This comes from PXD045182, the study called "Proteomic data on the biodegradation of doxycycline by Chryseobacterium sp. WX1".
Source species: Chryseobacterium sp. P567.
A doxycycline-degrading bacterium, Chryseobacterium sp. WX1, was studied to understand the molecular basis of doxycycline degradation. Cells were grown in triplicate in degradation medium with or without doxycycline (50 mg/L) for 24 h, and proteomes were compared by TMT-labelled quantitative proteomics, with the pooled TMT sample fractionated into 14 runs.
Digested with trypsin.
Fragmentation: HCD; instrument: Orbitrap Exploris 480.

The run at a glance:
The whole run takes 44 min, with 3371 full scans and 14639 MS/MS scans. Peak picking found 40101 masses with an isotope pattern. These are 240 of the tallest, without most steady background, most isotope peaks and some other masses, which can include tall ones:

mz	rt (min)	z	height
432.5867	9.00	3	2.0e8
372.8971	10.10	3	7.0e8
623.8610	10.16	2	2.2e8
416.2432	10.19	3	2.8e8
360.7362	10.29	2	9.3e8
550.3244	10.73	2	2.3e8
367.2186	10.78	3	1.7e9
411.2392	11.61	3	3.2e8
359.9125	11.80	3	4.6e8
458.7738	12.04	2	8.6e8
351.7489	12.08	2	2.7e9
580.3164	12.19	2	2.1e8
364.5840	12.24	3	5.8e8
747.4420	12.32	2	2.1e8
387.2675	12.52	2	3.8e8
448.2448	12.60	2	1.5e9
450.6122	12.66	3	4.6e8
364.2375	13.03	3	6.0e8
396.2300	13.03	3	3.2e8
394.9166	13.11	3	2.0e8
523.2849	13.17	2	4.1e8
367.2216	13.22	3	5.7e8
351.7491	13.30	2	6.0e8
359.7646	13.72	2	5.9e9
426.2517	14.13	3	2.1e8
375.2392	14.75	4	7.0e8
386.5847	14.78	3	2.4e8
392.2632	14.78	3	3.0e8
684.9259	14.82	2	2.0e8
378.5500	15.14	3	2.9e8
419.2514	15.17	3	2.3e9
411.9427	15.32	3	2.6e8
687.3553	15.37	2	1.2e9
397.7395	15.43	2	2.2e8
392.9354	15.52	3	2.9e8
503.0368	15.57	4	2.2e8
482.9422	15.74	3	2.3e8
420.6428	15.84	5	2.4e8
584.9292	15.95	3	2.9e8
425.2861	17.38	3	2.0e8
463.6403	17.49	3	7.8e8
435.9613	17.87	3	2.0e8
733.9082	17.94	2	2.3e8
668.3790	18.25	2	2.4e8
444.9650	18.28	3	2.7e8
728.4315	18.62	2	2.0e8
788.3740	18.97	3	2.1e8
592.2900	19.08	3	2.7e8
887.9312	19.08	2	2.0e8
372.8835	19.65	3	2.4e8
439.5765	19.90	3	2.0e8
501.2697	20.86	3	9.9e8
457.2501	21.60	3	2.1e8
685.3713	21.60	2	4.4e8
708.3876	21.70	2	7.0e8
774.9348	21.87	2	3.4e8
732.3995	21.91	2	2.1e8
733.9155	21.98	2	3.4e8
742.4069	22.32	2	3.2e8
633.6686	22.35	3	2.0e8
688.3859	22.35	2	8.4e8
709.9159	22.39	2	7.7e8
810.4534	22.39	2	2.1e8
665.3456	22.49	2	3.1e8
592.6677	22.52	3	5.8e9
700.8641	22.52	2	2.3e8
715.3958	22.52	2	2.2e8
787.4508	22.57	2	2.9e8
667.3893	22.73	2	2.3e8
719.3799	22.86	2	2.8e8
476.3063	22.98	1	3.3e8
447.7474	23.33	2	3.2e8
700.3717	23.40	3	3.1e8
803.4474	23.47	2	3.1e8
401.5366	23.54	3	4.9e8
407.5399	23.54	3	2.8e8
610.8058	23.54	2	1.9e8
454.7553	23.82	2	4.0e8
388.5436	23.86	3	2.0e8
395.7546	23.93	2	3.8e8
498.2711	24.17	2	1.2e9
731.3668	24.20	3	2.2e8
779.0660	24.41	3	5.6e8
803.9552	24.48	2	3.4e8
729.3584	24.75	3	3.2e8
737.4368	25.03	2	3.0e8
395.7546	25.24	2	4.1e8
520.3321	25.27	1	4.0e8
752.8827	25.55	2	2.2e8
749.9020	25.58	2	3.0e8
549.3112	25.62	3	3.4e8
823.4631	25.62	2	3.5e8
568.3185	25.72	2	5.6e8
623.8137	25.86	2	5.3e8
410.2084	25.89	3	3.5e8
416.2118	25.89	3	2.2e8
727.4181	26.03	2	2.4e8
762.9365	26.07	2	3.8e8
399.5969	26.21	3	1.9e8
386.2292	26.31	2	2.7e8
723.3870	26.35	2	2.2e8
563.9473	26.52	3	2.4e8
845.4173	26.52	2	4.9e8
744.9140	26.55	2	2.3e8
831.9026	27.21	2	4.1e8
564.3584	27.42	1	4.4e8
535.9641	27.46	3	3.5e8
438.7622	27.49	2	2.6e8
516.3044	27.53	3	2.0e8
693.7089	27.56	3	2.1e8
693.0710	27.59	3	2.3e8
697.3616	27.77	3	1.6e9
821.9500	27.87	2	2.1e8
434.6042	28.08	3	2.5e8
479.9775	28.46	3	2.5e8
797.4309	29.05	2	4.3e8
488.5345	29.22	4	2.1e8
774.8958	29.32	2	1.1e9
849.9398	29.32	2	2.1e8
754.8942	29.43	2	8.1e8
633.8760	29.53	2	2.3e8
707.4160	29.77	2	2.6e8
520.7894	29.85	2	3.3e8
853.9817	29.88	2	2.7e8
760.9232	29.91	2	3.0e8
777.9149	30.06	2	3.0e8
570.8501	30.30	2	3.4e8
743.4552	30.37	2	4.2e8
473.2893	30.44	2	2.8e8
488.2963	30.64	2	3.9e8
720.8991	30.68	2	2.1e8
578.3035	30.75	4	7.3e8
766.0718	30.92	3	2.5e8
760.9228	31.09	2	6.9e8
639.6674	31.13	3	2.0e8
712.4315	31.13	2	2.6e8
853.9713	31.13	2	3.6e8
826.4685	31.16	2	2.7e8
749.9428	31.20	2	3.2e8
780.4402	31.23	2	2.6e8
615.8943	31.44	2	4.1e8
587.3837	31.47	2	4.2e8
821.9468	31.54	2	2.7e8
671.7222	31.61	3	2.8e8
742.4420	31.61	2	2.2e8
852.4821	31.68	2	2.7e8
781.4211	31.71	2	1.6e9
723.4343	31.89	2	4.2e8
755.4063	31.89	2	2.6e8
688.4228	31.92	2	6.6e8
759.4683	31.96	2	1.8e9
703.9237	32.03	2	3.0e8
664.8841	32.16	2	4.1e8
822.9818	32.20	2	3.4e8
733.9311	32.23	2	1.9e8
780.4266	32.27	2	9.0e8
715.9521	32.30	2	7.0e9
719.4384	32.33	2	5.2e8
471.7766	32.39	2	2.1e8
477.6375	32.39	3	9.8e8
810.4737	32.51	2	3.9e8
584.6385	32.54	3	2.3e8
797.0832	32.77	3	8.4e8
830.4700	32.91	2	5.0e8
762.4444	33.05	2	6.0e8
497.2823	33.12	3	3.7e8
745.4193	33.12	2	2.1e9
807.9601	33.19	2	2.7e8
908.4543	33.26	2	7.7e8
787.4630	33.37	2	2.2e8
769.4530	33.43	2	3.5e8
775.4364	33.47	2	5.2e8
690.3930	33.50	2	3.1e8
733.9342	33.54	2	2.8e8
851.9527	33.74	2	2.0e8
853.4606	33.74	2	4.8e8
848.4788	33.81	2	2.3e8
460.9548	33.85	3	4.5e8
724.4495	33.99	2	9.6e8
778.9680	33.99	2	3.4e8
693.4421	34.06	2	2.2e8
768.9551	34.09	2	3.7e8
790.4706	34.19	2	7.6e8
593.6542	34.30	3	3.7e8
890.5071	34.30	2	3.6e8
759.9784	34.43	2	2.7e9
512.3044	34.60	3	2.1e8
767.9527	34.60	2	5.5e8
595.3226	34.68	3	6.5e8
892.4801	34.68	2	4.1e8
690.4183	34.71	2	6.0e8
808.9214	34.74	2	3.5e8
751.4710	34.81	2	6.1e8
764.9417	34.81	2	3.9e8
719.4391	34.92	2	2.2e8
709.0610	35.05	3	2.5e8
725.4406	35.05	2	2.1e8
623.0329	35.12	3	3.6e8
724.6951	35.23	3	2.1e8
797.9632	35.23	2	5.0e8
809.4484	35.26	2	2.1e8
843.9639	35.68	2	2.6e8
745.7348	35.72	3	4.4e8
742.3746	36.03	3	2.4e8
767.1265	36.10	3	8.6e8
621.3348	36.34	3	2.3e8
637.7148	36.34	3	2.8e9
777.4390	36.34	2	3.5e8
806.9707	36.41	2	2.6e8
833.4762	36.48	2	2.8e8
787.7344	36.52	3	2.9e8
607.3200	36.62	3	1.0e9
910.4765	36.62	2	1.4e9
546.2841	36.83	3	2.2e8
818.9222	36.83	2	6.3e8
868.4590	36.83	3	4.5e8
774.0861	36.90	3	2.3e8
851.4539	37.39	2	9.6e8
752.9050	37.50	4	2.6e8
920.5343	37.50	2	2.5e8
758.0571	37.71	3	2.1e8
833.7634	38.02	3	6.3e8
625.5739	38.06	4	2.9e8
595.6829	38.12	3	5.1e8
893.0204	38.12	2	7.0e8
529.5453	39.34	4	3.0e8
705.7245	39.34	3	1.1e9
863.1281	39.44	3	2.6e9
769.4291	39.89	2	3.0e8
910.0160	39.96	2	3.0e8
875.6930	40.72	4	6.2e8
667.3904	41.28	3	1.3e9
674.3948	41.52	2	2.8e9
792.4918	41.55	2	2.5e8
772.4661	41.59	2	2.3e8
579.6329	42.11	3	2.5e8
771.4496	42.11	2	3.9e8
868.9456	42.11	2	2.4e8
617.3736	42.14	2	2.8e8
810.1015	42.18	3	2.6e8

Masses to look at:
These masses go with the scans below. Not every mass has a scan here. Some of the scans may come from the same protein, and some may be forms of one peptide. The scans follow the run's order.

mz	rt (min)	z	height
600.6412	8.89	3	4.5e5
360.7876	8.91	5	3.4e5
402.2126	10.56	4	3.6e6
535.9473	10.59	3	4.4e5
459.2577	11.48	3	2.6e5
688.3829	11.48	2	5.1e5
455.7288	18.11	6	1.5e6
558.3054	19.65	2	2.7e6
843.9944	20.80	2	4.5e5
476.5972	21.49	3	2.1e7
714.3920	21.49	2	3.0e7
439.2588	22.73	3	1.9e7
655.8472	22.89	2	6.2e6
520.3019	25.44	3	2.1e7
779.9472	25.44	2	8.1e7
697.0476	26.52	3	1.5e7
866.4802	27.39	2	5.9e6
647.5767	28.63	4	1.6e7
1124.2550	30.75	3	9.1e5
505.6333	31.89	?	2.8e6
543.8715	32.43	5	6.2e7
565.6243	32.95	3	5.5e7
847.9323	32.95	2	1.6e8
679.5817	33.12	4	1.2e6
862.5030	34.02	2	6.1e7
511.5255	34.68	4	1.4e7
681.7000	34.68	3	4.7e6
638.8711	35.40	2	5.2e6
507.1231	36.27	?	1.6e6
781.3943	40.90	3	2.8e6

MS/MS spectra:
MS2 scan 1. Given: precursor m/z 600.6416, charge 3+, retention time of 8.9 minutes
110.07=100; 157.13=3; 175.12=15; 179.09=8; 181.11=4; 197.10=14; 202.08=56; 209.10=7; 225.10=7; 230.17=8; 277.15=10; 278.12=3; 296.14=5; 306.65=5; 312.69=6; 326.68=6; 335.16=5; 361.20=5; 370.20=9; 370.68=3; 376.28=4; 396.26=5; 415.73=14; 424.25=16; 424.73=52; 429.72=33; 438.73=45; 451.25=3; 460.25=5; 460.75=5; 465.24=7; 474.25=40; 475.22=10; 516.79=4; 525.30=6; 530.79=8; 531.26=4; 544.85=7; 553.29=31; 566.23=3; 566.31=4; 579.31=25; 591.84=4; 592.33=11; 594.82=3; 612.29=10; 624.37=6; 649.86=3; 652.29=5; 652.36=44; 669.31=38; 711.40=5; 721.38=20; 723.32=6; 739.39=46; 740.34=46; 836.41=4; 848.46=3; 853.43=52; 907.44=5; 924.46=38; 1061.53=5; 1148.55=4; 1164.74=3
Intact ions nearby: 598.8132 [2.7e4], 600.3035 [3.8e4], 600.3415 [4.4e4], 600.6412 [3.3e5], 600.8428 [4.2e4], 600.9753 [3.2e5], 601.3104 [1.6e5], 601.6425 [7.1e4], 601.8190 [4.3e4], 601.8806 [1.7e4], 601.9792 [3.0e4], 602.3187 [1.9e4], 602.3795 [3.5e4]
What each peak is:
175.12 → y1
475.22 → y4
612.29 → y5
306.65 → y5++
669.31 → y6
335.16 → y6++
370.68 → y7++
853.43 → y8
924.46 → y9
1061.53 → y10
531.26 → y10++
1148.55 → y11
424.25 → b2
553.29 → b3
277.15 → b3++
652.36 → b4
326.68 → b4++
739.39 → b5
370.20 → b5++
438.73 → b6++
474.25 → b7++
530.79 → b8++
566.31 → b9++
594.82 → b10++
723.32 → y7-NH3
907.44 → y9-NH3
721.38 → b5-H2O
361.20 → b5-H2O++
429.72 → b6-H2O++
465.24 → b7-H2O++
396.26 → a2
525.30 → a3
624.37 → a4
711.40 → a5
181.11 → int. HA-CO
197.10 → int. SH-CO
209.10 → int. HA
225.10 → int. SH
278.12 → int. SHA-H2O
296.14 → int. SHA
110.07 → imm(H)
230.17 → whole tag
Shortlist: {"[+229.1629]-GHEVSHALAGHGNER": "firm"}
From: M48 family peptidase (EU348_13420, A0A411DP76, Chryseobacterium indologenes)

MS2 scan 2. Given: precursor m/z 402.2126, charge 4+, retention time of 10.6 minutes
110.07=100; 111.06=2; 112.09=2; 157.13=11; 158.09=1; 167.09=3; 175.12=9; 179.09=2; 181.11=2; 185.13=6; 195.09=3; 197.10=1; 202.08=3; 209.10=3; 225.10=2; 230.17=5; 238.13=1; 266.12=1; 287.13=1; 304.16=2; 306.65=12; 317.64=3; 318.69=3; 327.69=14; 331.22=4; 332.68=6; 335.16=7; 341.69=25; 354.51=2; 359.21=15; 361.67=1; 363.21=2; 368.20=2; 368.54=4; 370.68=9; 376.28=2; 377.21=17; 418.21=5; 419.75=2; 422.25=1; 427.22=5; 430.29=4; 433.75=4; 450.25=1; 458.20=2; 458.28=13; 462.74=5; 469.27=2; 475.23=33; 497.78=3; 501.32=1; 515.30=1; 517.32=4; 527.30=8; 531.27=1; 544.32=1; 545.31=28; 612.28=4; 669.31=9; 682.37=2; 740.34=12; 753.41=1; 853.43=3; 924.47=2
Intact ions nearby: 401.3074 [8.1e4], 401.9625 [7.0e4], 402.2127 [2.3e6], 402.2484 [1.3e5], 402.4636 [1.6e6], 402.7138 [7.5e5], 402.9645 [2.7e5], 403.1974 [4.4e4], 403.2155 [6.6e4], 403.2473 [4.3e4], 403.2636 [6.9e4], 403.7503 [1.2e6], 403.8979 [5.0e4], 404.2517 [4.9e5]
Compared with scan 1, this peptide measures about 194.08 Da lighter. Recurring here: that scan's y5, y5++, y6, y6++, y7++, y8, y9 and y10++. Moved by the same mass, divided by the ion's charge: that scan's b3 to 359.21 (b1 here), b4 to 458.28 (b2 here), b5 to 545.31 (b3 here), b6++ to 341.69 (b4++ here), b7++ to 377.21 (b5++ here).
What each peak is:
175.12 → y1
304.16 → y2
418.21 → y3
475.23 → y4
612.28 → y5
306.65 → y5++
669.31 → y6
335.16 → y6++
740.34 → y7
370.68 → y7++
853.43 → y8
427.22 → y8++
924.47 → y9
462.74 → y9++
531.27 → y10++
354.51 → y10+++
359.21 → b1
458.28 → b2
545.31 → b3
682.37 → b4
341.69 → b4++
753.41 → b5
377.21 → b5++
433.75 → b6++
469.27 → b7++
497.78 → b8++
158.09 → y1-NH3
287.13 → y2-NH3
458.20 → y4-NH3
361.67 → y7-H2O++
527.30 → b3-H2O
332.68 → b4-H2O++
368.20 → b5-H2O++
331.22 → a1
430.29 → a2
517.32 → a3
157.13 → int. AL-CO
167.09 → int. GH-CO
181.11 → int. HA-CO
185.13 → int. AL
195.09 → int. GH
197.10 → int. SH-CO
209.10 → int. HA
225.10 → int. SH
266.12 → int. AGH
110.07 → imm(H)
112.09 → imm(R-NH3)
230.17 → whole tag
Shortlist: {"[+229.1629]-EVSHALAGHGNER": "firm"}
From: M48 family peptidase (EU348_13420, A0A411DP76, Chryseobacterium indologenes)

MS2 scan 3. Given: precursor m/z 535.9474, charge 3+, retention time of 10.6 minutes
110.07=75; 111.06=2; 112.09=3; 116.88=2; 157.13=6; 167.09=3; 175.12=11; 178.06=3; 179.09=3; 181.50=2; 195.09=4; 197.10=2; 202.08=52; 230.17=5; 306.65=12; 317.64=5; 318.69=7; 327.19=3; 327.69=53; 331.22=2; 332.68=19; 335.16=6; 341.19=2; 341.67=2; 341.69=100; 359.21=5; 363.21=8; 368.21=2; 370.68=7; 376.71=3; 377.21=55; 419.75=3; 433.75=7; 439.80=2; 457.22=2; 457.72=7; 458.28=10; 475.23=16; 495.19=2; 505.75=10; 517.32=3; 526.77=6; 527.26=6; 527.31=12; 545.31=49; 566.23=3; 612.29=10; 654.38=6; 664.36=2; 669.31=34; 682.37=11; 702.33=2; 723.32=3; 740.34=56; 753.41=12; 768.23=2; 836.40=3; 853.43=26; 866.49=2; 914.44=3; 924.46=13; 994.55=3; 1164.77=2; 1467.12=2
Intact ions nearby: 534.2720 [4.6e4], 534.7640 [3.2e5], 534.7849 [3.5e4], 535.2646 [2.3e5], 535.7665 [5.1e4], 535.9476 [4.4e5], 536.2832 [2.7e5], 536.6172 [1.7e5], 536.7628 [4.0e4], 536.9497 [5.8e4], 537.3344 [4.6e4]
The same neutral mass as scan 2, at another charge and at about the same time. Shared peaks include that scan's y5, y5++, y6, y6++, y7, y7++, y8 and y9.
What each peak is:
175.12 → y1
475.23 → y4
612.29 → y5
306.65 → y5++
669.31 → y6
335.16 → y6++
740.34 → y7
370.68 → y7++
853.43 → y8
924.46 → y9
359.21 → b1
458.28 → b2
545.31 → b3
682.37 → b4
341.69 → b4++
753.41 → b5
377.21 → b5++
866.49 → b6
433.75 → b6++
994.55 → b8
457.22 → y4-H2O
723.32 → y7-NH3
836.40 → y8-NH3
527.31 → b3-H2O
664.36 → b4-H2O
332.68 → b4-H2O++
368.21 → b5-H2O++
331.22 → a1
517.32 → a3
654.38 → a4
167.09 → int. GH-CO
195.09 → int. GH
110.07 → imm(H)
112.09 → imm(R-NH3)
230.17 → whole tag
Shortlist: {"[+229.1629]-EVSHALAGHGNER": "firm"}
From: M48 family peptidase (EU348_13420, A0A411DP76, Chryseobacterium indologenes)

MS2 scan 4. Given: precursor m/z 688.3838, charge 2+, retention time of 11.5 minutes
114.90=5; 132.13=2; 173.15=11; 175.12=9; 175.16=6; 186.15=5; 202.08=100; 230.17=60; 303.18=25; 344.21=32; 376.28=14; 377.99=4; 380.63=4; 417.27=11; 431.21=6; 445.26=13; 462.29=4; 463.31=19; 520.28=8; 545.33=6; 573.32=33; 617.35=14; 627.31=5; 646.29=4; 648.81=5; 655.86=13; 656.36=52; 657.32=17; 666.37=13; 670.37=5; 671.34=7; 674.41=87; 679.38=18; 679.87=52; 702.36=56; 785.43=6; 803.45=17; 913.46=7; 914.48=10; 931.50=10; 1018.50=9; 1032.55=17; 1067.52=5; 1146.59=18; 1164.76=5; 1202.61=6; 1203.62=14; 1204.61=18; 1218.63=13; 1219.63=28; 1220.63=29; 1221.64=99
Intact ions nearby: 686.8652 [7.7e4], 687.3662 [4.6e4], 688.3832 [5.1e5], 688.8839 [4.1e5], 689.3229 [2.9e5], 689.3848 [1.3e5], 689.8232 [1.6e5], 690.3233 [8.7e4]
What each peak is:
376.28 → y1
463.31 → y2
674.41 → y4
803.45 → y5
931.50 → y6
1032.55 → y7
344.21 → b1
445.26 → b2
573.32 → b3
702.36 → b4
913.46 → b6
785.43 → y5-H2O
914.48 → y6-NH3
417.27 → a2
545.33 → a3
679.38 → p-H2O++
679.87 → p-NH3++
230.17 → whole tag
Shortlist: {"[+229.1629]-NTQEPNSK[+229.1629]": "firm"}
From: Prevent-host-death protein (EG352_05540, A0A1Z3W199, Chryseobacterium indologenes)

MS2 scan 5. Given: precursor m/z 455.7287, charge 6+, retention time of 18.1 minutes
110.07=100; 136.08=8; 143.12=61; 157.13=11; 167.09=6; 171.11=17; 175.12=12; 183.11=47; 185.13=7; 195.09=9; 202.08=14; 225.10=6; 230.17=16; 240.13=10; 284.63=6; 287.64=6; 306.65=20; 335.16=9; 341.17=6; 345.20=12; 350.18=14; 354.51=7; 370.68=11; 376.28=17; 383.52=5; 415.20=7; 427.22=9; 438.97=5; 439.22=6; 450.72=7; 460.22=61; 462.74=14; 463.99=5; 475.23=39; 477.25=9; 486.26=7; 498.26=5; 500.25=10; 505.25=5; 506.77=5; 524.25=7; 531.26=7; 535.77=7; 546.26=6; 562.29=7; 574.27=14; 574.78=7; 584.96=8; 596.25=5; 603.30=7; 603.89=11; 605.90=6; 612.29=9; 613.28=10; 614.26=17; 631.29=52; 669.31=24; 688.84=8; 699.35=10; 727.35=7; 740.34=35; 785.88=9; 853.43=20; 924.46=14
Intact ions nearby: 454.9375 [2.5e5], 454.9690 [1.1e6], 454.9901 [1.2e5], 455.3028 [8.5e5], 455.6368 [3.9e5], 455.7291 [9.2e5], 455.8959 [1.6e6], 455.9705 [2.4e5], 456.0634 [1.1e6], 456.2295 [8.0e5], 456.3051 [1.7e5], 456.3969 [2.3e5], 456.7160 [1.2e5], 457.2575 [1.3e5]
Against scan 1, the neutral mass is about 929.43 Da heavier. The peaks in common include that scan's y5, y5++, y6, y6++, y7++, y8, y9 and y10++.
What each peak is:
175.12 → y1
475.23 → y4
612.29 → y5
306.65 → y5++
669.31 → y6
335.16 → y6++
740.34 → y7
370.68 → y7++
853.43 → y8
427.22 → y8++
924.46 → y9
462.74 → y9++
531.26 → y10++
354.51 → y10+++
574.78 → y11++
383.52 → y11+++
688.84 → y13++
505.25 → y14+++
785.88 → y15++
524.25 → y15+++
613.28 → b4-NH3
143.12 → int. GL-CO
157.13 → int. LA-CO
167.09 → int. GH-CO
171.11 → int. GL
185.13 → int. LA
195.09 → int. GH
225.10 → int. SH
110.07 → imm(H)
230.17 → whole tag
Shortlist: {"[+229.1629]-NDNGLAVVM[+15.9949]GHEVSHALAGHGNER": "firm"}
From: a variant or close relative of M48 family peptidase (EU348_13420, A0A411DP76, Chryseobacterium indologenes)

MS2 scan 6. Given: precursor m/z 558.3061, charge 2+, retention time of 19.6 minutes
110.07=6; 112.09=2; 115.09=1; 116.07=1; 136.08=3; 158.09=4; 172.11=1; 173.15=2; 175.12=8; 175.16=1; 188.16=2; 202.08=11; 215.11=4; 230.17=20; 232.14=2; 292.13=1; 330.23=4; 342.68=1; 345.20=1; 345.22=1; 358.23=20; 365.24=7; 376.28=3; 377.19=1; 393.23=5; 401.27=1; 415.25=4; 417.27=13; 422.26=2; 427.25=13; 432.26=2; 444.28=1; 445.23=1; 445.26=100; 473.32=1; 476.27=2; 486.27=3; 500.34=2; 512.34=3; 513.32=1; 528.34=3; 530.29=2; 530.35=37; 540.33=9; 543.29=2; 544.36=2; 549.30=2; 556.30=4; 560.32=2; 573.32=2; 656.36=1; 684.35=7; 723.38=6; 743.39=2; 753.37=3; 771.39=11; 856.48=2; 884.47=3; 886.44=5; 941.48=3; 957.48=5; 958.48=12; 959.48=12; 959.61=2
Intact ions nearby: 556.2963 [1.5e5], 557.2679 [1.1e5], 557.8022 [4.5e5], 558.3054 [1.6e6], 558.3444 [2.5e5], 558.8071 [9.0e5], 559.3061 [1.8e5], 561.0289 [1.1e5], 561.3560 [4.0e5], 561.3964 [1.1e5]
What each peak is:
175.12 → y1
232.14 → y2
345.22 → y3
432.26 → y4
560.32 → y5
723.38 → y6
393.23 → b1
556.30 → b2
684.35 → b3
771.39 → b4
884.47 → b5
941.48 → b6
158.09 → y1-NH3
215.11 → y2-NH3
543.29 → y5-NH3
753.37 → b4-H2O
365.24 → a1
656.36 → a3
743.39 → a4
856.48 → a5
549.30 → p-H2O++
112.09 → imm(R-NH3)
136.08 → imm(Y)
230.17 → whole tag
Shortlist: {"[+229.1629]-YYQSIGR": "firm"}
From: M48 family peptidase (EU348_13420, A0A411DP76, Chryseobacterium indologenes)

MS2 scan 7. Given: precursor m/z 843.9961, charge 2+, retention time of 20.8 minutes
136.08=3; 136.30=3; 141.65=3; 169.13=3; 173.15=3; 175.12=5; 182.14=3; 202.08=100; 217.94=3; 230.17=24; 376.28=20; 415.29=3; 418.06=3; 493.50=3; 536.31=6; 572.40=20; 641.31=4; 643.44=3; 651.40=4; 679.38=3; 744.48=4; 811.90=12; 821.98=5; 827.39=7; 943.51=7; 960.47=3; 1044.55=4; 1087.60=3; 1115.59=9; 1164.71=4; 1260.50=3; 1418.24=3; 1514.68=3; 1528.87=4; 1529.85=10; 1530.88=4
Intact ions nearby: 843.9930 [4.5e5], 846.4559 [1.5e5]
What each peak is:
376.28 → y1
572.40 → y3
643.44 → y4
744.48 → y5
415.29 → b2
943.51 → b6
1044.55 → b7
1115.59 → b8
1087.60 → a8
136.08 → imm(Y)
230.17 → whole tag
Shortlist: {"K[+229.1629]GTYTYTAPVK[+229.1629]": "tentative", "[+229.1629]-KGTYTYTAPVK[+229.1629]": "speculative"}
From: Gliding motility lipoprotein GldK (gldK, A0AAD0YZ93, Chryseobacterium indologenes)

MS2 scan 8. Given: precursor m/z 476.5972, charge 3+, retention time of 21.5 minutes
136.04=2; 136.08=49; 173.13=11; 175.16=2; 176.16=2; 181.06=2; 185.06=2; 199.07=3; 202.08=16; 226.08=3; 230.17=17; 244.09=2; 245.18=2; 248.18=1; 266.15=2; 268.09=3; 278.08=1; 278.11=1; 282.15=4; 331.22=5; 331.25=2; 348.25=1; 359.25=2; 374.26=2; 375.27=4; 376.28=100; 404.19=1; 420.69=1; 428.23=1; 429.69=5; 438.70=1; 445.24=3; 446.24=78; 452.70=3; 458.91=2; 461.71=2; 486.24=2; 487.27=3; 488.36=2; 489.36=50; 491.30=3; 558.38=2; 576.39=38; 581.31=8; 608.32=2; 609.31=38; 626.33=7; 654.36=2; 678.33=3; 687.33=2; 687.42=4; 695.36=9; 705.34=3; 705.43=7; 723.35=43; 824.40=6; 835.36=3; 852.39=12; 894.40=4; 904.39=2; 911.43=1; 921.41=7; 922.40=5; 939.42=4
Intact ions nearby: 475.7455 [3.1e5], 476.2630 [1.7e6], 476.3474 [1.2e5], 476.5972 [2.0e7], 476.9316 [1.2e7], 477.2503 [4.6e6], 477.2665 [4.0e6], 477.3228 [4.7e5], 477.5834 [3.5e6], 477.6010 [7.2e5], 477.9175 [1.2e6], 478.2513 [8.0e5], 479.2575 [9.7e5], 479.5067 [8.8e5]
What each peak is:
376.28 → y1
489.36 → y2
245.18 → y2++
576.39 → y3
705.43 → y4
331.22 → b1
446.24 → b2
609.31 → b3
723.35 → b4
852.39 → b5
939.42 → b6
359.25 → y1-NH3
558.38 → y3-H2O
687.42 → y4-H2O
428.23 → b2-H2O
705.34 → b4-H2O
835.36 → b5-NH3
921.41 → b6-H2O
922.40 → b6-NH3
581.31 → a3
695.36 → a4
824.40 → a5
911.43 → a6
226.08 → int. NE-H2O
244.09 → int. NE
278.11 → int. YN
136.08 → imm(Y)
230.17 → whole tag
Shortlist: {"[+229.1629]-TDYNESLK[+229.1629]": "firm"}
From: Gliding motility lipoprotein GldK (gldK, A0AAD0YZ93, Chryseobacterium indologenes)

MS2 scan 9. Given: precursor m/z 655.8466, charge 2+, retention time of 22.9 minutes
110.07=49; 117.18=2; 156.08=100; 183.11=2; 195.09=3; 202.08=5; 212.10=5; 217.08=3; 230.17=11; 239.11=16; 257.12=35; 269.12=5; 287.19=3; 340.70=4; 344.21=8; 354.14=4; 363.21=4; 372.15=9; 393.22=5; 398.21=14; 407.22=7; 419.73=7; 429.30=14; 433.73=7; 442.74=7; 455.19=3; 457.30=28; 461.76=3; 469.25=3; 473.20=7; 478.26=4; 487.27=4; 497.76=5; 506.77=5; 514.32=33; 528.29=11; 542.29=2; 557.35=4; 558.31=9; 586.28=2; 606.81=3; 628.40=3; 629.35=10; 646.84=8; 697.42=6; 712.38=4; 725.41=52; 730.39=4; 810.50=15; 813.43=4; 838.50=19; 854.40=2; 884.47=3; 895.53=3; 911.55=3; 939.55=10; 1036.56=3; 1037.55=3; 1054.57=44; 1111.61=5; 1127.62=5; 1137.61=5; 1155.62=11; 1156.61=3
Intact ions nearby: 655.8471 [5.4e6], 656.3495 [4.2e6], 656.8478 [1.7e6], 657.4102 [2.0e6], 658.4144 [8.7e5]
What each peak is:
156.08 → y1
257.12 → y2
372.15 → y3
473.20 → y4
586.28 → y5
854.40 → y8
287.19 → b1
344.21 → b2
457.30 → b3
514.32 → b4
725.41 → b6
838.50 → b7
939.55 → b8
1054.57 → b9
1155.62 → b10
239.11 → y2-H2O
354.14 → y3-H2O
455.19 → y4-H2O
1036.56 → b9-H2O
1037.55 → b9-NH3
1137.61 → b10-H2O
429.30 → a3
697.42 → a6
810.50 → a7
911.55 → a8
1127.62 → a10
646.84 → p-H2O++
212.10 → int. PN
217.08 → int. TD
269.12 → int. GPN
110.07 → imm(H)
230.17 → whole tag
Shortlist: {"[+229.1629]-GGIGPNLTDTH": "firm"}
From: Cytochrome C (EG352_11855, A0AAD0YVY3, Chryseobacterium indologenes)

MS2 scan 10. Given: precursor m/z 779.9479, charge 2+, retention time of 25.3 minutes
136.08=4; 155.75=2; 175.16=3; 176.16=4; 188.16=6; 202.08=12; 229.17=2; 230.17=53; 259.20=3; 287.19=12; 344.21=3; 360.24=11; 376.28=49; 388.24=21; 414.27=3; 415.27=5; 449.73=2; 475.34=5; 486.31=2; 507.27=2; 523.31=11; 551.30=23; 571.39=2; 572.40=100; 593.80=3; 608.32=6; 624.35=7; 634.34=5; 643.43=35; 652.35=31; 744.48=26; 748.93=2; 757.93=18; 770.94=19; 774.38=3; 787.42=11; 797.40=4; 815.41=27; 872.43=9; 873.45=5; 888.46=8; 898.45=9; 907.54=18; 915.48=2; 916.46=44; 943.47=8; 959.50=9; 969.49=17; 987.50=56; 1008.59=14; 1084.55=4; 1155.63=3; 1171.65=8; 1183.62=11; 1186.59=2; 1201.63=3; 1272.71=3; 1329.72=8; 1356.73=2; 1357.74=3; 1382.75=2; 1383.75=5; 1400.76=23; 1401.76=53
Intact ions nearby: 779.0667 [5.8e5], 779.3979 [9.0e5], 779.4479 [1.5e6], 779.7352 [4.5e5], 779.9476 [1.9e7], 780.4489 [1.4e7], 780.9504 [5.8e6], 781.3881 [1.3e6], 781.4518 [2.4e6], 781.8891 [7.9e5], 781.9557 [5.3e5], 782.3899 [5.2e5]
What each peak is:
376.28 → y1
475.34 → y2
572.40 → y3
643.43 → y4
744.48 → y5
907.54 → y6
1008.59 → y7
1171.65 → y8
1272.71 → y9
287.19 → b1
388.24 → b2
551.30 → b3
652.35 → b4
815.41 → b5
916.46 → b6
987.50 → b7
1084.55 → b8
1183.62 → b9
634.34 → b4-H2O
797.40 → b5-H2O
898.45 → b6-H2O
969.49 → b7-H2O
259.20 → a1
360.24 → a2
523.31 → a3
624.35 → a4
787.42 → a5
888.46 → a6
959.50 → a7
1155.63 → a9
770.94 → p-H2O++
136.08 → imm(Y)
230.17 → whole tag
Shortlist: {"[+229.1629]-GTYTYTAPVK[+229.1629]": "firm"}
From: Gliding motility lipoprotein GldK (gldK, A0AAD0YZ93, Chryseobacterium indologenes)

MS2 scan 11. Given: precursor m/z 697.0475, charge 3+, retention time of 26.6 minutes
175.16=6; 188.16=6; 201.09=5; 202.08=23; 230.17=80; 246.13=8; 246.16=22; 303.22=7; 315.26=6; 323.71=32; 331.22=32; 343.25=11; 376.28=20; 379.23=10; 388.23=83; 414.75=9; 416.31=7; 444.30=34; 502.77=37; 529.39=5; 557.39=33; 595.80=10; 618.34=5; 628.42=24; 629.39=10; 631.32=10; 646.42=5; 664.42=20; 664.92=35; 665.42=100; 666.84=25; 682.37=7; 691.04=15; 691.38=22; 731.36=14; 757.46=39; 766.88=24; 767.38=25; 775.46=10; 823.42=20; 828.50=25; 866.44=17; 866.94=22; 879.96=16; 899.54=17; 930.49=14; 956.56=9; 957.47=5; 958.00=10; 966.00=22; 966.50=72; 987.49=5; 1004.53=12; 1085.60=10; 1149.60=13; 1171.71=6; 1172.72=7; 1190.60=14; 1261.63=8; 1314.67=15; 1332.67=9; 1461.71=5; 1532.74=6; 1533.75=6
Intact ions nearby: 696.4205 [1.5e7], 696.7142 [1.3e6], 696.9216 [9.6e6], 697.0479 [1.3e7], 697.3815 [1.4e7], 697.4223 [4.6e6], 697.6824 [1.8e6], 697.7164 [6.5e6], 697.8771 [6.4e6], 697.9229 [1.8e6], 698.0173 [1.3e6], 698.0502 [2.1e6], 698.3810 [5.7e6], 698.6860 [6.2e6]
What each peak is:
376.28 → y1
646.42 → y4
323.71 → y4++
775.46 → y5
388.23 → y5++
1004.53 → y8
502.77 → y8++
1190.60 → y10
595.80 → y10++
1261.63 → y11
631.32 → y11++
1332.67 → y12
666.84 → y12++
1461.71 → y13
731.36 → y13++
1532.74 → y14
766.88 → y14++
823.42 → y15++
879.96 → y16++
331.22 → b1
444.30 → b2
557.39 → b3
628.42 → b4
757.46 → b5
828.50 → b6
899.54 → b7
956.56 → b8
1085.60 → b9
1314.67 → b12
629.39 → y4-NH3
379.23 → y5-H2O++
930.49 → y7-NH3
303.22 → a1
416.31 → a2
529.39 → a3
691.04 → p-H2O+++
691.38 → p-NH3+++
201.09 → int. AE
230.17 → whole tag
767.38 → y14++ 13C
1533.75 → y14 13C
Shortlist: {"[+229.1629]-TLLAEAAGEGGDEGGRK[+229.1629]": "firm"}
From: a variant or close relative of Gliding motility lipoprotein GldK (gldK, A0AAD0YZ93, Chryseobacterium indologenes)

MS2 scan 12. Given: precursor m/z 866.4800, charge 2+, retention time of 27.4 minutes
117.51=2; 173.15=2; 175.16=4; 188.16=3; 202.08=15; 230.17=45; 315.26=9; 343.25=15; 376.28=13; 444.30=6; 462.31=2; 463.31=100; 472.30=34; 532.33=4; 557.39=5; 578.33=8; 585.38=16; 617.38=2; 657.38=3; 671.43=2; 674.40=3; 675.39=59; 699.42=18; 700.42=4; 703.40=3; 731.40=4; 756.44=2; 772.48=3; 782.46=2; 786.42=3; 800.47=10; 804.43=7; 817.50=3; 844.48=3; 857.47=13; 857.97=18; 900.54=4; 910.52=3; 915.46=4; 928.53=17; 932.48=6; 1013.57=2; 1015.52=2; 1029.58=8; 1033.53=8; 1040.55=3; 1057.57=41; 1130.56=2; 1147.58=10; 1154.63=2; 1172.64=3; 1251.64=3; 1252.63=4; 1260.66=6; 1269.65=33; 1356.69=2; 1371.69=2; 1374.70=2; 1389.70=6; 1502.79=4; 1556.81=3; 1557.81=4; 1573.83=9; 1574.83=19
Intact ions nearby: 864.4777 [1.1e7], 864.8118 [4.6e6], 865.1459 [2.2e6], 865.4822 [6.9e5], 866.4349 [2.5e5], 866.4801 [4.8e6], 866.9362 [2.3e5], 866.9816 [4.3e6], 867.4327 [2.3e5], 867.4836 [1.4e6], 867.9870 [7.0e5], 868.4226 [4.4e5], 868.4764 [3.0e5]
Against scan 4, the neutral mass is about 356.19 Da heavier. Recurring here: scan 4's y1 and y2. Shifted by that mass: that scan's b6 to 1269.65 (b9 here).
What each peak is:
376.28 → y1
463.31 → y2
578.33 → y3
675.39 → y4
804.43 → y5
932.48 → y6
1033.53 → y7
1147.58 → y8
1260.66 → y9
1389.70 → y10
343.25 → b1
472.30 → b2
585.38 → b3
699.42 → b4
800.47 → b5
928.53 → b6
1057.57 → b7
1154.63 → b8
1269.65 → b9
1356.69 → b10
657.38 → y4-H2O
786.42 → y5-H2O
915.46 → y6-NH3
1015.52 → y7-H2O
1130.56 → y8-NH3
1371.69 → y10-H2O
782.46 → b5-H2O
910.52 → b6-H2O
1040.55 → b7-NH3
1251.64 → b9-H2O
1252.63 → b9-NH3
315.26 → a1
444.30 → a2
557.39 → a3
671.43 → a4
772.48 → a5
900.54 → a6
1029.58 → a7
857.47 → p-H2O++
857.97 → p-NH3++
230.17 → whole tag
Shortlist: {"[+229.1629]-LELNTQEPN[+0.9840]SK[+229.1629]": "firm"}
From: Prevent-host-death protein (EG352_05540, A0A1Z3W199, Chryseobacterium indologenes)

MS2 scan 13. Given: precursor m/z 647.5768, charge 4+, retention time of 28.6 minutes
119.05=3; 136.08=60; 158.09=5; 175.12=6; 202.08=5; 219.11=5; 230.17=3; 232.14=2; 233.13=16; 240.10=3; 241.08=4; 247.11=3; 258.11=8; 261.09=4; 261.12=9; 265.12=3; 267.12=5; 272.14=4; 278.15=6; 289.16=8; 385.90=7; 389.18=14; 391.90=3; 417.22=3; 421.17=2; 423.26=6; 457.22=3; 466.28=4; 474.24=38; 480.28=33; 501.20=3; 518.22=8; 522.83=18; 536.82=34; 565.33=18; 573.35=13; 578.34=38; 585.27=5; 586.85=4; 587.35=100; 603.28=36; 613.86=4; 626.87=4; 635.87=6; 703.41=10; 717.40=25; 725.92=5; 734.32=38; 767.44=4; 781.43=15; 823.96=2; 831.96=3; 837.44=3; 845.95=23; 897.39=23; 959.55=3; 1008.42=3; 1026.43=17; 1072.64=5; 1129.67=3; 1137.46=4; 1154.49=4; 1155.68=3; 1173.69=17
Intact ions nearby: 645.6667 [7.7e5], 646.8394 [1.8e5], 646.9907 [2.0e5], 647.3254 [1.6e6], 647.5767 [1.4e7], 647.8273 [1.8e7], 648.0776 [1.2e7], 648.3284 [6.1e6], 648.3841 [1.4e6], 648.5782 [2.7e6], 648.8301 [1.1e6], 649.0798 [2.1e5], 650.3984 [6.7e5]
What each peak is:
175.12 → y1
232.14 → y2
289.16 → y3
417.22 → y4
474.24 → y5
603.28 → y6
734.32 → y7
897.39 → y8
1026.43 → y9
1154.49 → y10
423.26 → b3++
959.55 → b4
480.28 → b4++
1072.64 → b5
536.82 → b5++
1173.69 → b6
587.35 → b6++
635.87 → b7++
717.40 → b8++
781.43 → b9++
845.95 → b10++
158.09 → y1-NH3
272.14 → y3-NH3
457.22 → y5-NH3
585.27 → y6-H2O
1008.42 → y9-H2O
1137.46 → y10-NH3
1155.68 → b6-H2O
578.34 → b6-H2O++
626.87 → b7-H2O++
837.44 → b10-NH3++
233.13 → int. PY-CO
240.10 → int. QE-H2O
258.11 → int. QE
261.09 → int. ME
261.12 → int. PY
389.18 → int. PYQ
421.17 → int. YQE
518.22 → int. PYQE
136.08 → imm(Y)
230.17 → whole tag
Shortlist: {"[+229.1629]-K[+229.1629]EENLTPYQEYMEGQGGR": "firm"}
From: Gliding motility lipoprotein GldK (gldK, A0AAD0YZ93, Chryseobacterium indologenes)

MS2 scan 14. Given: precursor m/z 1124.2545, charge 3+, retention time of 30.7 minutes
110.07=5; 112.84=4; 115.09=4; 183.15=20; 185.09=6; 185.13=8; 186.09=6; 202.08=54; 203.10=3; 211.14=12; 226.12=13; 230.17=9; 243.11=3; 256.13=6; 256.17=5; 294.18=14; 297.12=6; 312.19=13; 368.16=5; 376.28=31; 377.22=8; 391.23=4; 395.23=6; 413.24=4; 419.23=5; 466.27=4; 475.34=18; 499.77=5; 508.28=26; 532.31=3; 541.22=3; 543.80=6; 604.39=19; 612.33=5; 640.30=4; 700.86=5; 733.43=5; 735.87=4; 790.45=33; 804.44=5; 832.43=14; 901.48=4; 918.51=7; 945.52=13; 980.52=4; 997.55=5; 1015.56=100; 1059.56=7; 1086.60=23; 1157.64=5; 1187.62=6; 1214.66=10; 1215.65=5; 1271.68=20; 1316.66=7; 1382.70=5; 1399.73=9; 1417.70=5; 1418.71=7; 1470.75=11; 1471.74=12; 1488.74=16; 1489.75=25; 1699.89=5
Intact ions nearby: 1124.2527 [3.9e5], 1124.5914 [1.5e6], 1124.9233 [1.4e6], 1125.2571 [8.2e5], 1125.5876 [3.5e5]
What each peak is:
376.28 → y1
475.34 → y2
604.39 → y3
733.43 → y4
790.45 → y5
918.51 → y6
1015.56 → y7
508.28 → y7++
1086.60 → y8
543.80 → y8++
1157.64 → y9
1214.66 → y10
1271.68 → y11
1399.73 → y12
185.13 → b2
256.17 → b3
419.23 → b4
532.31 → b5
832.43 → b7
945.52 → b8
1059.56 → b9
1187.62 → b10
1316.66 → b11
294.18 → y3-NH3++
901.48 → y6-NH3
997.55 → y7-H2O
499.77 → y7-NH3++
1382.70 → y12-NH3
391.23 → a4
804.44 → a7
183.15 → int. PI-CO
185.09 → int. SP
186.09 → int. QG
211.14 → int. PI
226.12 → int. PQ
243.11 → int. NQ
312.19 → int. PIT
541.22 → int. PQGEE
110.07 → imm(H)
230.17 → whole tag
Shortlist: {"IAAYIYHINQESSPITVAQGGAAPQGEEVK[+229.1629]": "firm"}
From: Cytochrome C (EG352_11855, A0AAD0YVY3, Chryseobacterium indologenes)

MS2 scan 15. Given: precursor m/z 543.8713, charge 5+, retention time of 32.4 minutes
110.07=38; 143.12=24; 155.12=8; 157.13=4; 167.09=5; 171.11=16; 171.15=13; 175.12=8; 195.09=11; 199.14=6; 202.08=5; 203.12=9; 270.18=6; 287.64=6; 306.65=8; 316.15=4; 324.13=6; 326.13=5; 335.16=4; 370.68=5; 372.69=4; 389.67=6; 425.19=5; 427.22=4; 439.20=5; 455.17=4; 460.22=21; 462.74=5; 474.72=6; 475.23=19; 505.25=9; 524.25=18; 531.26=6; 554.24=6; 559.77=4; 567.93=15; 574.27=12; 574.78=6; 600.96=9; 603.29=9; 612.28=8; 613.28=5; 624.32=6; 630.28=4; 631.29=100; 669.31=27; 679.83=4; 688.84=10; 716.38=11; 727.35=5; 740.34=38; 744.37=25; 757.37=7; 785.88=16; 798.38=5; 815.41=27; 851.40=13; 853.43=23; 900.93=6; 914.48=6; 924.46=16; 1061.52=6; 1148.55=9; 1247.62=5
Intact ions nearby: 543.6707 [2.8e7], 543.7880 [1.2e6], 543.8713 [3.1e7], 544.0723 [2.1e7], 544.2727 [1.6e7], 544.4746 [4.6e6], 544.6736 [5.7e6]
What each peak is:
175.12 → y1
475.23 → y4
612.28 → y5
306.65 → y5++
669.31 → y6
335.16 → y6++
740.34 → y7
370.68 → y7++
853.43 → y8
427.22 → y8++
924.46 → y9
462.74 → y9++
1061.52 → y10
531.26 → y10++
1148.55 → y11
574.78 → y11++
1247.62 → y12
624.32 → y12++
688.84 → y13++
757.37 → y14++
505.25 → y14+++
785.88 → y15++
524.25 → y15+++
851.40 → y16++
567.93 → y16+++
900.93 → y17++
600.96 → y17+++
460.22 → b2
574.27 → b3
631.29 → b4
744.37 → b5
815.41 → b6
914.48 → b7
679.83 → y13-H2O++
613.28 → b4-H2O
727.35 → b5-NH3
798.38 → b6-NH3
603.29 → a4
716.38 → a5
143.12 → int. GL-CO
167.09 → int. GH-CO
171.11 → int. GL
171.15 → int. VV-CO
195.09 → int. GH
199.14 → int. VV
270.18 → int. AVV
316.15 → int. EVS
324.13 → int. GHE
326.13 → int. MGH
455.17 → int. MGHE
110.07 → imm(H)
Shortlist: {"[+229.1629]-DDNGLAVVMGHEVSHALAGHGNER as its M+1 isotope": "firm"}
From: M48 family peptidase (EU348_13420, A0A411DP76, Chryseobacterium indologenes)

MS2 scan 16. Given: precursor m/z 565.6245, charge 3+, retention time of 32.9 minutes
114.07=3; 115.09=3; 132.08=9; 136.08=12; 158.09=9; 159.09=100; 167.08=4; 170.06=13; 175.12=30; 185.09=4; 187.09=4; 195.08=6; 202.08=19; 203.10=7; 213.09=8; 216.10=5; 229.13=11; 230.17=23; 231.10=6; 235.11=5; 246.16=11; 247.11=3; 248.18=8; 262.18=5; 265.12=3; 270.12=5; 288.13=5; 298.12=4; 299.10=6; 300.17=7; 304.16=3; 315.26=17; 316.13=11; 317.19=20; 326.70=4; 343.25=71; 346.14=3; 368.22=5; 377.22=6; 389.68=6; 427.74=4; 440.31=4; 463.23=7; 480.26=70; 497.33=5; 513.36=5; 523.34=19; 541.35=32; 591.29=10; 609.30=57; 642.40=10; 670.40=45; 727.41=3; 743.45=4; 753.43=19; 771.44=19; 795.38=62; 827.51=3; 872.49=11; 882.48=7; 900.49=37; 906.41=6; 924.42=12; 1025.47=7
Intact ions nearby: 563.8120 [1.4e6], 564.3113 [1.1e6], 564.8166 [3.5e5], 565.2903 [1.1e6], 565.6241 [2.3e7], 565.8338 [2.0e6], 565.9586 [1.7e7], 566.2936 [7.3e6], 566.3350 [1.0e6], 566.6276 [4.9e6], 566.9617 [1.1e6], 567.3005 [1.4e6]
What each peak is:
175.12 → y1
246.16 → y2
317.19 → y3
480.26 → y4
609.30 → y5
795.38 → y6
924.42 → y7
1025.47 → y8
343.25 → b1
440.31 → b2
541.35 → b3
670.40 → b4
771.44 → b5
900.49 → b6
158.09 → y1-NH3
229.13 → y2-NH3
300.17 → y3-NH3
463.23 → y4-NH3
591.29 → y5-H2O
389.68 → y6-NH3++
906.41 → y7-H2O
523.34 → b3-H2O
753.43 → b5-H2O
882.48 → b6-H2O
315.26 → a1
513.36 → a3
642.40 → a4
743.45 → a5
872.49 → a6
203.10 → int. TE-CO
213.09 → int. TE-H2O
231.10 → int. TE
235.11 → int. YA
288.13 → int. EW-CO
298.12 → int. EW-H2O
316.13 → int. EW
136.08 → imm(Y)
159.09 → imm(W)
230.17 → whole tag
Shortlist: {"[+229.1629]-LPTETEWEYAAR": "firm"}
From: Gliding motility lipoprotein GldK (gldK, A0AAD0YZ93, Chryseobacterium indologenes)

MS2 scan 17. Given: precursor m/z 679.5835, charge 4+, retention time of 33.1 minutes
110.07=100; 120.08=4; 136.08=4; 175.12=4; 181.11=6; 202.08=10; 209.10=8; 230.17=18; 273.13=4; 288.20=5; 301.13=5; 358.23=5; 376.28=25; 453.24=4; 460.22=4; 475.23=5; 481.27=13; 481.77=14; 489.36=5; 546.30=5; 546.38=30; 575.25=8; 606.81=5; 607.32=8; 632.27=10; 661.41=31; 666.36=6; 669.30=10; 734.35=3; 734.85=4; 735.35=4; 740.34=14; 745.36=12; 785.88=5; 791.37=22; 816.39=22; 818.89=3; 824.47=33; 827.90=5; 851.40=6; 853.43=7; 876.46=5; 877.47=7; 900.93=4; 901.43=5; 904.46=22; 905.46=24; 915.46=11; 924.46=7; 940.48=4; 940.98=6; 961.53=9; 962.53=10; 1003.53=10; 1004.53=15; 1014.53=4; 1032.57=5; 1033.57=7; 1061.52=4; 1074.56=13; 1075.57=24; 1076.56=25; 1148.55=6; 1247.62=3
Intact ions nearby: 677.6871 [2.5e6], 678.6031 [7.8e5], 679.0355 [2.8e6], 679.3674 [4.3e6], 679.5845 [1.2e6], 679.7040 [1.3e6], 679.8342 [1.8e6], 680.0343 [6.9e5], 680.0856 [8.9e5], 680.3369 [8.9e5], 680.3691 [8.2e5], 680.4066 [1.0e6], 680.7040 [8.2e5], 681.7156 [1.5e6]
Against scan 5, the neutral mass is about 14.02 Da lighter. Recurring here: that scan's y1, y4, y6, y7, y8, y9 and y15++.
What each peak is:
175.12 → y1
475.23 → y4
669.30 → y6
740.34 → y7
853.43 → y8
924.46 → y9
1061.52 → y10
1148.55 → y11
1247.62 → y12
785.88 → y15++
851.40 → y16++
900.93 → y17++
460.22 → b2
575.25 → b3
632.27 → b4
745.36 → b5
816.39 → b6
915.46 → b7
1014.53 → b8
734.85 → b12++
827.90 → b14++
818.89 → b14-H2O++
110.07 → imm(H)
230.17 → whole tag
735.35 → b12++ 13C
901.43 → y17++ 13C
Shortlist: {"[+229.1629]-N[+0.9840]DN[+0.9840]GLAVVMGHEVSHALAGHGNER": "good"}
From: a variant or close relative of M48 family peptidase (EU348_13420, A0A411DP76, Chryseobacterium indologenes)

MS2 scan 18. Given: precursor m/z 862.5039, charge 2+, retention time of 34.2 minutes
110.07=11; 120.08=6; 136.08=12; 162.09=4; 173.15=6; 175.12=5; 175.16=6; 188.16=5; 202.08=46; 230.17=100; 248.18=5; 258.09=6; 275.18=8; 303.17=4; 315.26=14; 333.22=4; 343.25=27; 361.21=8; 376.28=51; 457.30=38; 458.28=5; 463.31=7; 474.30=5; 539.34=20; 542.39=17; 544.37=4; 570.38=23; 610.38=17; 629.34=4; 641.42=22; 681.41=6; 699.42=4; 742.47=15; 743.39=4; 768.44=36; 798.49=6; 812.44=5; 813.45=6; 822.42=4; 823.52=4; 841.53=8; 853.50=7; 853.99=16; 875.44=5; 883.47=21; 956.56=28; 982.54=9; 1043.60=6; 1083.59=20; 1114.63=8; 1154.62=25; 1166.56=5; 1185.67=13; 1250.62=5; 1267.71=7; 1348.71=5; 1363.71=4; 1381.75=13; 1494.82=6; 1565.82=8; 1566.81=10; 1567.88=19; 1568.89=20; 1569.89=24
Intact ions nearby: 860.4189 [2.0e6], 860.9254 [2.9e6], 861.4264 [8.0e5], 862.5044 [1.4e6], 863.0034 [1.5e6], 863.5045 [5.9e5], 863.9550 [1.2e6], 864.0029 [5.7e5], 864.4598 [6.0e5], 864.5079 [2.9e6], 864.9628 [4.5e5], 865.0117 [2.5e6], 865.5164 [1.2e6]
What each peak is:
376.28 → y1
539.34 → y2
610.38 → y3
681.41 → y4
768.44 → y5
883.47 → y6
982.54 → y7
1083.59 → y8
1154.62 → y9
1267.71 → y10
1381.75 → y11
343.25 → b1
457.30 → b2
570.38 → b3
641.42 → b4
742.47 → b5
841.53 → b6
956.56 → b7
1043.60 → b8
1114.63 → b9
1185.67 → b10
823.52 → b6-H2O
315.26 → a1
542.39 → a3
853.50 → p-H2O++
853.99 → p-NH3++
136.08 → imm(Y)
230.17 → whole tag
Shortlist: {"[+229.1629]-LNIATVDSAAYK[+229.1629]": "firm"}
From: Carboxymuconolactone decarboxylase family protein (EU348_15595, A0A411DQ82, Chryseobacterium indologenes)

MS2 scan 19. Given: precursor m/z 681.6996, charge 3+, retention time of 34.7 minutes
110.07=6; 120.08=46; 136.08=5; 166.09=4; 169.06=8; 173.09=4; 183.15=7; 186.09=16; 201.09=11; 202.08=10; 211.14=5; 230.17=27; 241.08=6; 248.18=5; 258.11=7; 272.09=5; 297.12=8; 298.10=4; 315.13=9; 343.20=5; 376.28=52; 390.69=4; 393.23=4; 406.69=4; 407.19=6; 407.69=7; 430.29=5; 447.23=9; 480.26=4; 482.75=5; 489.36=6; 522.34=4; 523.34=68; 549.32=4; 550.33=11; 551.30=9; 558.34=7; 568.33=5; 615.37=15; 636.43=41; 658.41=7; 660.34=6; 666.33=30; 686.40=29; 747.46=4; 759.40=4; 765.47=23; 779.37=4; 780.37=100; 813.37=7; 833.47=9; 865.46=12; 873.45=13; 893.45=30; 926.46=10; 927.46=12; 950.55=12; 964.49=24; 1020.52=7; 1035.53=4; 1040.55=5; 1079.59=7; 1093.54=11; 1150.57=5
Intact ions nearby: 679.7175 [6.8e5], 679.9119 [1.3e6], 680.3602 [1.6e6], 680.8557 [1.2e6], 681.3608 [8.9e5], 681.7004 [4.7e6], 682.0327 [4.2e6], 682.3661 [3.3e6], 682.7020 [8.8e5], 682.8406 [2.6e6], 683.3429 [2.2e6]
What each peak is:
376.28 → y1
523.34 → y2
636.43 → y3
765.47 → y4
950.55 → y6
1079.59 → y7
393.23 → b1
480.26 → b2
551.30 → b3
666.33 → b4
780.37 → b5
893.45 → b6
964.49 → b7
1093.54 → b8
747.46 → y4-H2O
865.46 → a6
173.09 → int. AE-CO
186.09 → int. GQ
201.09 → int. AE
258.11 → int. QE
297.12 → int. EGQ-H2O
315.13 → int. EGQ
120.08 → imm(F)
136.08 → imm(Y)
230.17 → whole tag
Shortlist: {"[+229.1629]-YSADNIAEGQELFK[+229.1629]": "firm"}
From: Cytochrome C (EG352_11855, A0AAD0YVY3, Chryseobacterium indologenes)

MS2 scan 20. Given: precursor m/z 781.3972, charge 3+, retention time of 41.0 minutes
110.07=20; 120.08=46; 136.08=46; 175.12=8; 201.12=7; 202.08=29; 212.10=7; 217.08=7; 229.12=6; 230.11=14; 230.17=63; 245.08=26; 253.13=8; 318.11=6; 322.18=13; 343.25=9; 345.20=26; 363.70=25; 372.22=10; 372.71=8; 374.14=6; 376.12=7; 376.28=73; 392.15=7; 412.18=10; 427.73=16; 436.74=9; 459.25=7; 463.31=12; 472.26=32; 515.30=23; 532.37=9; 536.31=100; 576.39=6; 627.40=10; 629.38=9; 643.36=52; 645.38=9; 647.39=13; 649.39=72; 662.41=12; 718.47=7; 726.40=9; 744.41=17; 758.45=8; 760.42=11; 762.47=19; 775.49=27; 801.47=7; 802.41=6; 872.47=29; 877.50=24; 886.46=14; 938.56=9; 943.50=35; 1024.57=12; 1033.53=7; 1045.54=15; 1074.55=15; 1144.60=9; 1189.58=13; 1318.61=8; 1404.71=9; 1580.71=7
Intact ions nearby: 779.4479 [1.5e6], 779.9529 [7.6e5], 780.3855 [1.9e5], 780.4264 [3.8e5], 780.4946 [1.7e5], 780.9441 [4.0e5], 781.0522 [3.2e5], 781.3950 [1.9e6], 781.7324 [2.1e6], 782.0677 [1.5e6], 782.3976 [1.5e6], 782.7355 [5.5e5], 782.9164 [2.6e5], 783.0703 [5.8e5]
What each peak is:
376.28 → y1
536.31 → y2
649.39 → y3
762.47 → y4
877.50 → y5
1024.57 → y6
345.20 → b1
515.30 → b3
643.36 → b4
744.41 → b5
872.47 → b6
943.50 → b7
1074.55 → b8
1189.58 → b9
1318.61 → b10
1580.71 → b12
726.40 → b5-H2O
201.12 → int. DI-CO
212.10 → int. QT-H2O
217.08 → int. DE-CO
229.12 → int. DI
230.11 → int. QT
245.08 → int. DE
318.11 → int. AMD
374.14 → int. DEF-H2O
376.12 → int. MDE
392.15 → int. DEF
120.08 → imm(F)
230.17 → whole tag
Shortlist: {"[+229.1629]-N[+0.9840]GLQTQAMDEFDIIC[+57.0215]K[+229.1629]": "firm"}
From: Glycosyltransferase family 2 protein (EU348_16985, A0A411DQZ7, Chryseobacterium indologenes)

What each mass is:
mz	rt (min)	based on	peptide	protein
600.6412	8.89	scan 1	[+229.1629]-GHEVSHALAGHGNER	M48 family peptidase (A0A411DP76)
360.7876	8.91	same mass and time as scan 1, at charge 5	[+229.1629]-GHEVSHALAGHGNER	M48 family peptidase (A0A411DP76)
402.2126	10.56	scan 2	[+229.1629]-EVSHALAGHGNER	M48 family peptidase (A0A411DP76)
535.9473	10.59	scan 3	[+229.1629]-EVSHALAGHGNER	M48 family peptidase (A0A411DP76)
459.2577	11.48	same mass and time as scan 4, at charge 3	[+229.1629]-NTQEPNSK[+229.1629]	Prevent-host-death protein (A0A1Z3W199)
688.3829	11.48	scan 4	[+229.1629]-NTQEPNSK[+229.1629]	Prevent-host-death protein (A0A1Z3W199)
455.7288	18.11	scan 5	[+229.1629]-NDNGLAVVM[+15.9949]GHEVSHALAGHGNER	a variant or close relative of M48 family peptidase (A0A411DP76)
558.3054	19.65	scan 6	[+229.1629]-YYQSIGR	M48 family peptidase (A0A411DP76)
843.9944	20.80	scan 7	K[+229.1629]GTYTYTAPVK[+229.1629] (site uncertain)	gldK
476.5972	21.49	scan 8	[+229.1629]-TDYNESLK[+229.1629]	gldK
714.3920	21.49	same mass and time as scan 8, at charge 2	[+229.1629]-TDYNESLK[+229.1629]	gldK
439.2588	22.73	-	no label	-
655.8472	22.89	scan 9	[+229.1629]-GGIGPNLTDTH	Cytochrome C (A0AAD0YVY3)
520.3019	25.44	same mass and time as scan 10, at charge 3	[+229.1629]-GTYTYTAPVK[+229.1629]	gldK
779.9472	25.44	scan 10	[+229.1629]-GTYTYTAPVK[+229.1629]	gldK
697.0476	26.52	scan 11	[+229.1629]-TLLAEAAGEGGDEGGRK[+229.1629]	a variant or close relative of gldK
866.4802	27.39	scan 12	[+229.1629]-LELNTQEPN[+0.9840]SK[+229.1629]	Prevent-host-death protein (A0A1Z3W199)
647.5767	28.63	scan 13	[+229.1629]-K[+229.1629]EENLTPYQEYMEGQGGR	gldK
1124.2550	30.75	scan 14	IAAYIYHINQESSPITVAQGGAAPQGEEVK[+229.1629]	Cytochrome C (A0AAD0YVY3)
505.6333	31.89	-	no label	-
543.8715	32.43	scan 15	[+229.1629]-DDNGLAVVMGHEVSHALAGHGNER as its M+1 isotope	M48 family peptidase (A0A411DP76)
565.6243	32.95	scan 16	[+229.1629]-LPTETEWEYAAR	gldK
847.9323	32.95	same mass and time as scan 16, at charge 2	[+229.1629]-LPTETEWEYAAR	gldK
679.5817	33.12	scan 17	[+229.1629]-N[+0.9840]DN[+0.9840]GLAVVMGHEVSHALAGHGNER	a variant or close relative of M48 family peptidase (A0A411DP76)
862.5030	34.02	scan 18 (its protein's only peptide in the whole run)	[+229.1629]-LNIATVDSAAYK[+229.1629]	Carboxymuconolactone decarboxylase family protein (A0A411DQ82) (rests on one peptide)
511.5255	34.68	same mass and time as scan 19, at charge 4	[+229.1629]-YSADNIAEGQELFK[+229.1629]	Cytochrome C (A0AAD0YVY3)
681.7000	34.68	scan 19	[+229.1629]-YSADNIAEGQELFK[+229.1629]	Cytochrome C (A0AAD0YVY3)
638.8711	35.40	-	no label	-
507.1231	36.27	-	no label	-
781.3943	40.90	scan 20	[+229.1629]-N[+0.9840]GLQTQAMDEFDIIC[+57.0215]K[+229.1629]	Glycosyltransferase family 2 protein (A0A411DQZ7)

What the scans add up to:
- Scans 1, 2, 3, 5, 6, 15 and 17: 5 peptides of M48 family peptidase (EU348_13420, A0A411DP76, Chryseobacterium indologenes) or of its close relatives.
- Scans 4 and 12: 2 peptides of Prevent-host-death protein (EG352_05540, A0A1Z3W199, Chryseobacterium indologenes). These scans cover residues 5-15 of its 119 residues.
- Scans 7, 8, 10, 11, 13 and 16: 6 peptides of Gliding motility lipoprotein GldK (gldK, A0AAD0YZ93, Chryseobacterium indologenes) or of its close relatives.
- Scans 9, 14 and 19: 3 peptides of Cytochrome C (EG352_11855, A0AAD0YVY3, Chryseobacterium indologenes). These scans cover residues 180-193, 206-216 and 260-289 of its 295 residues.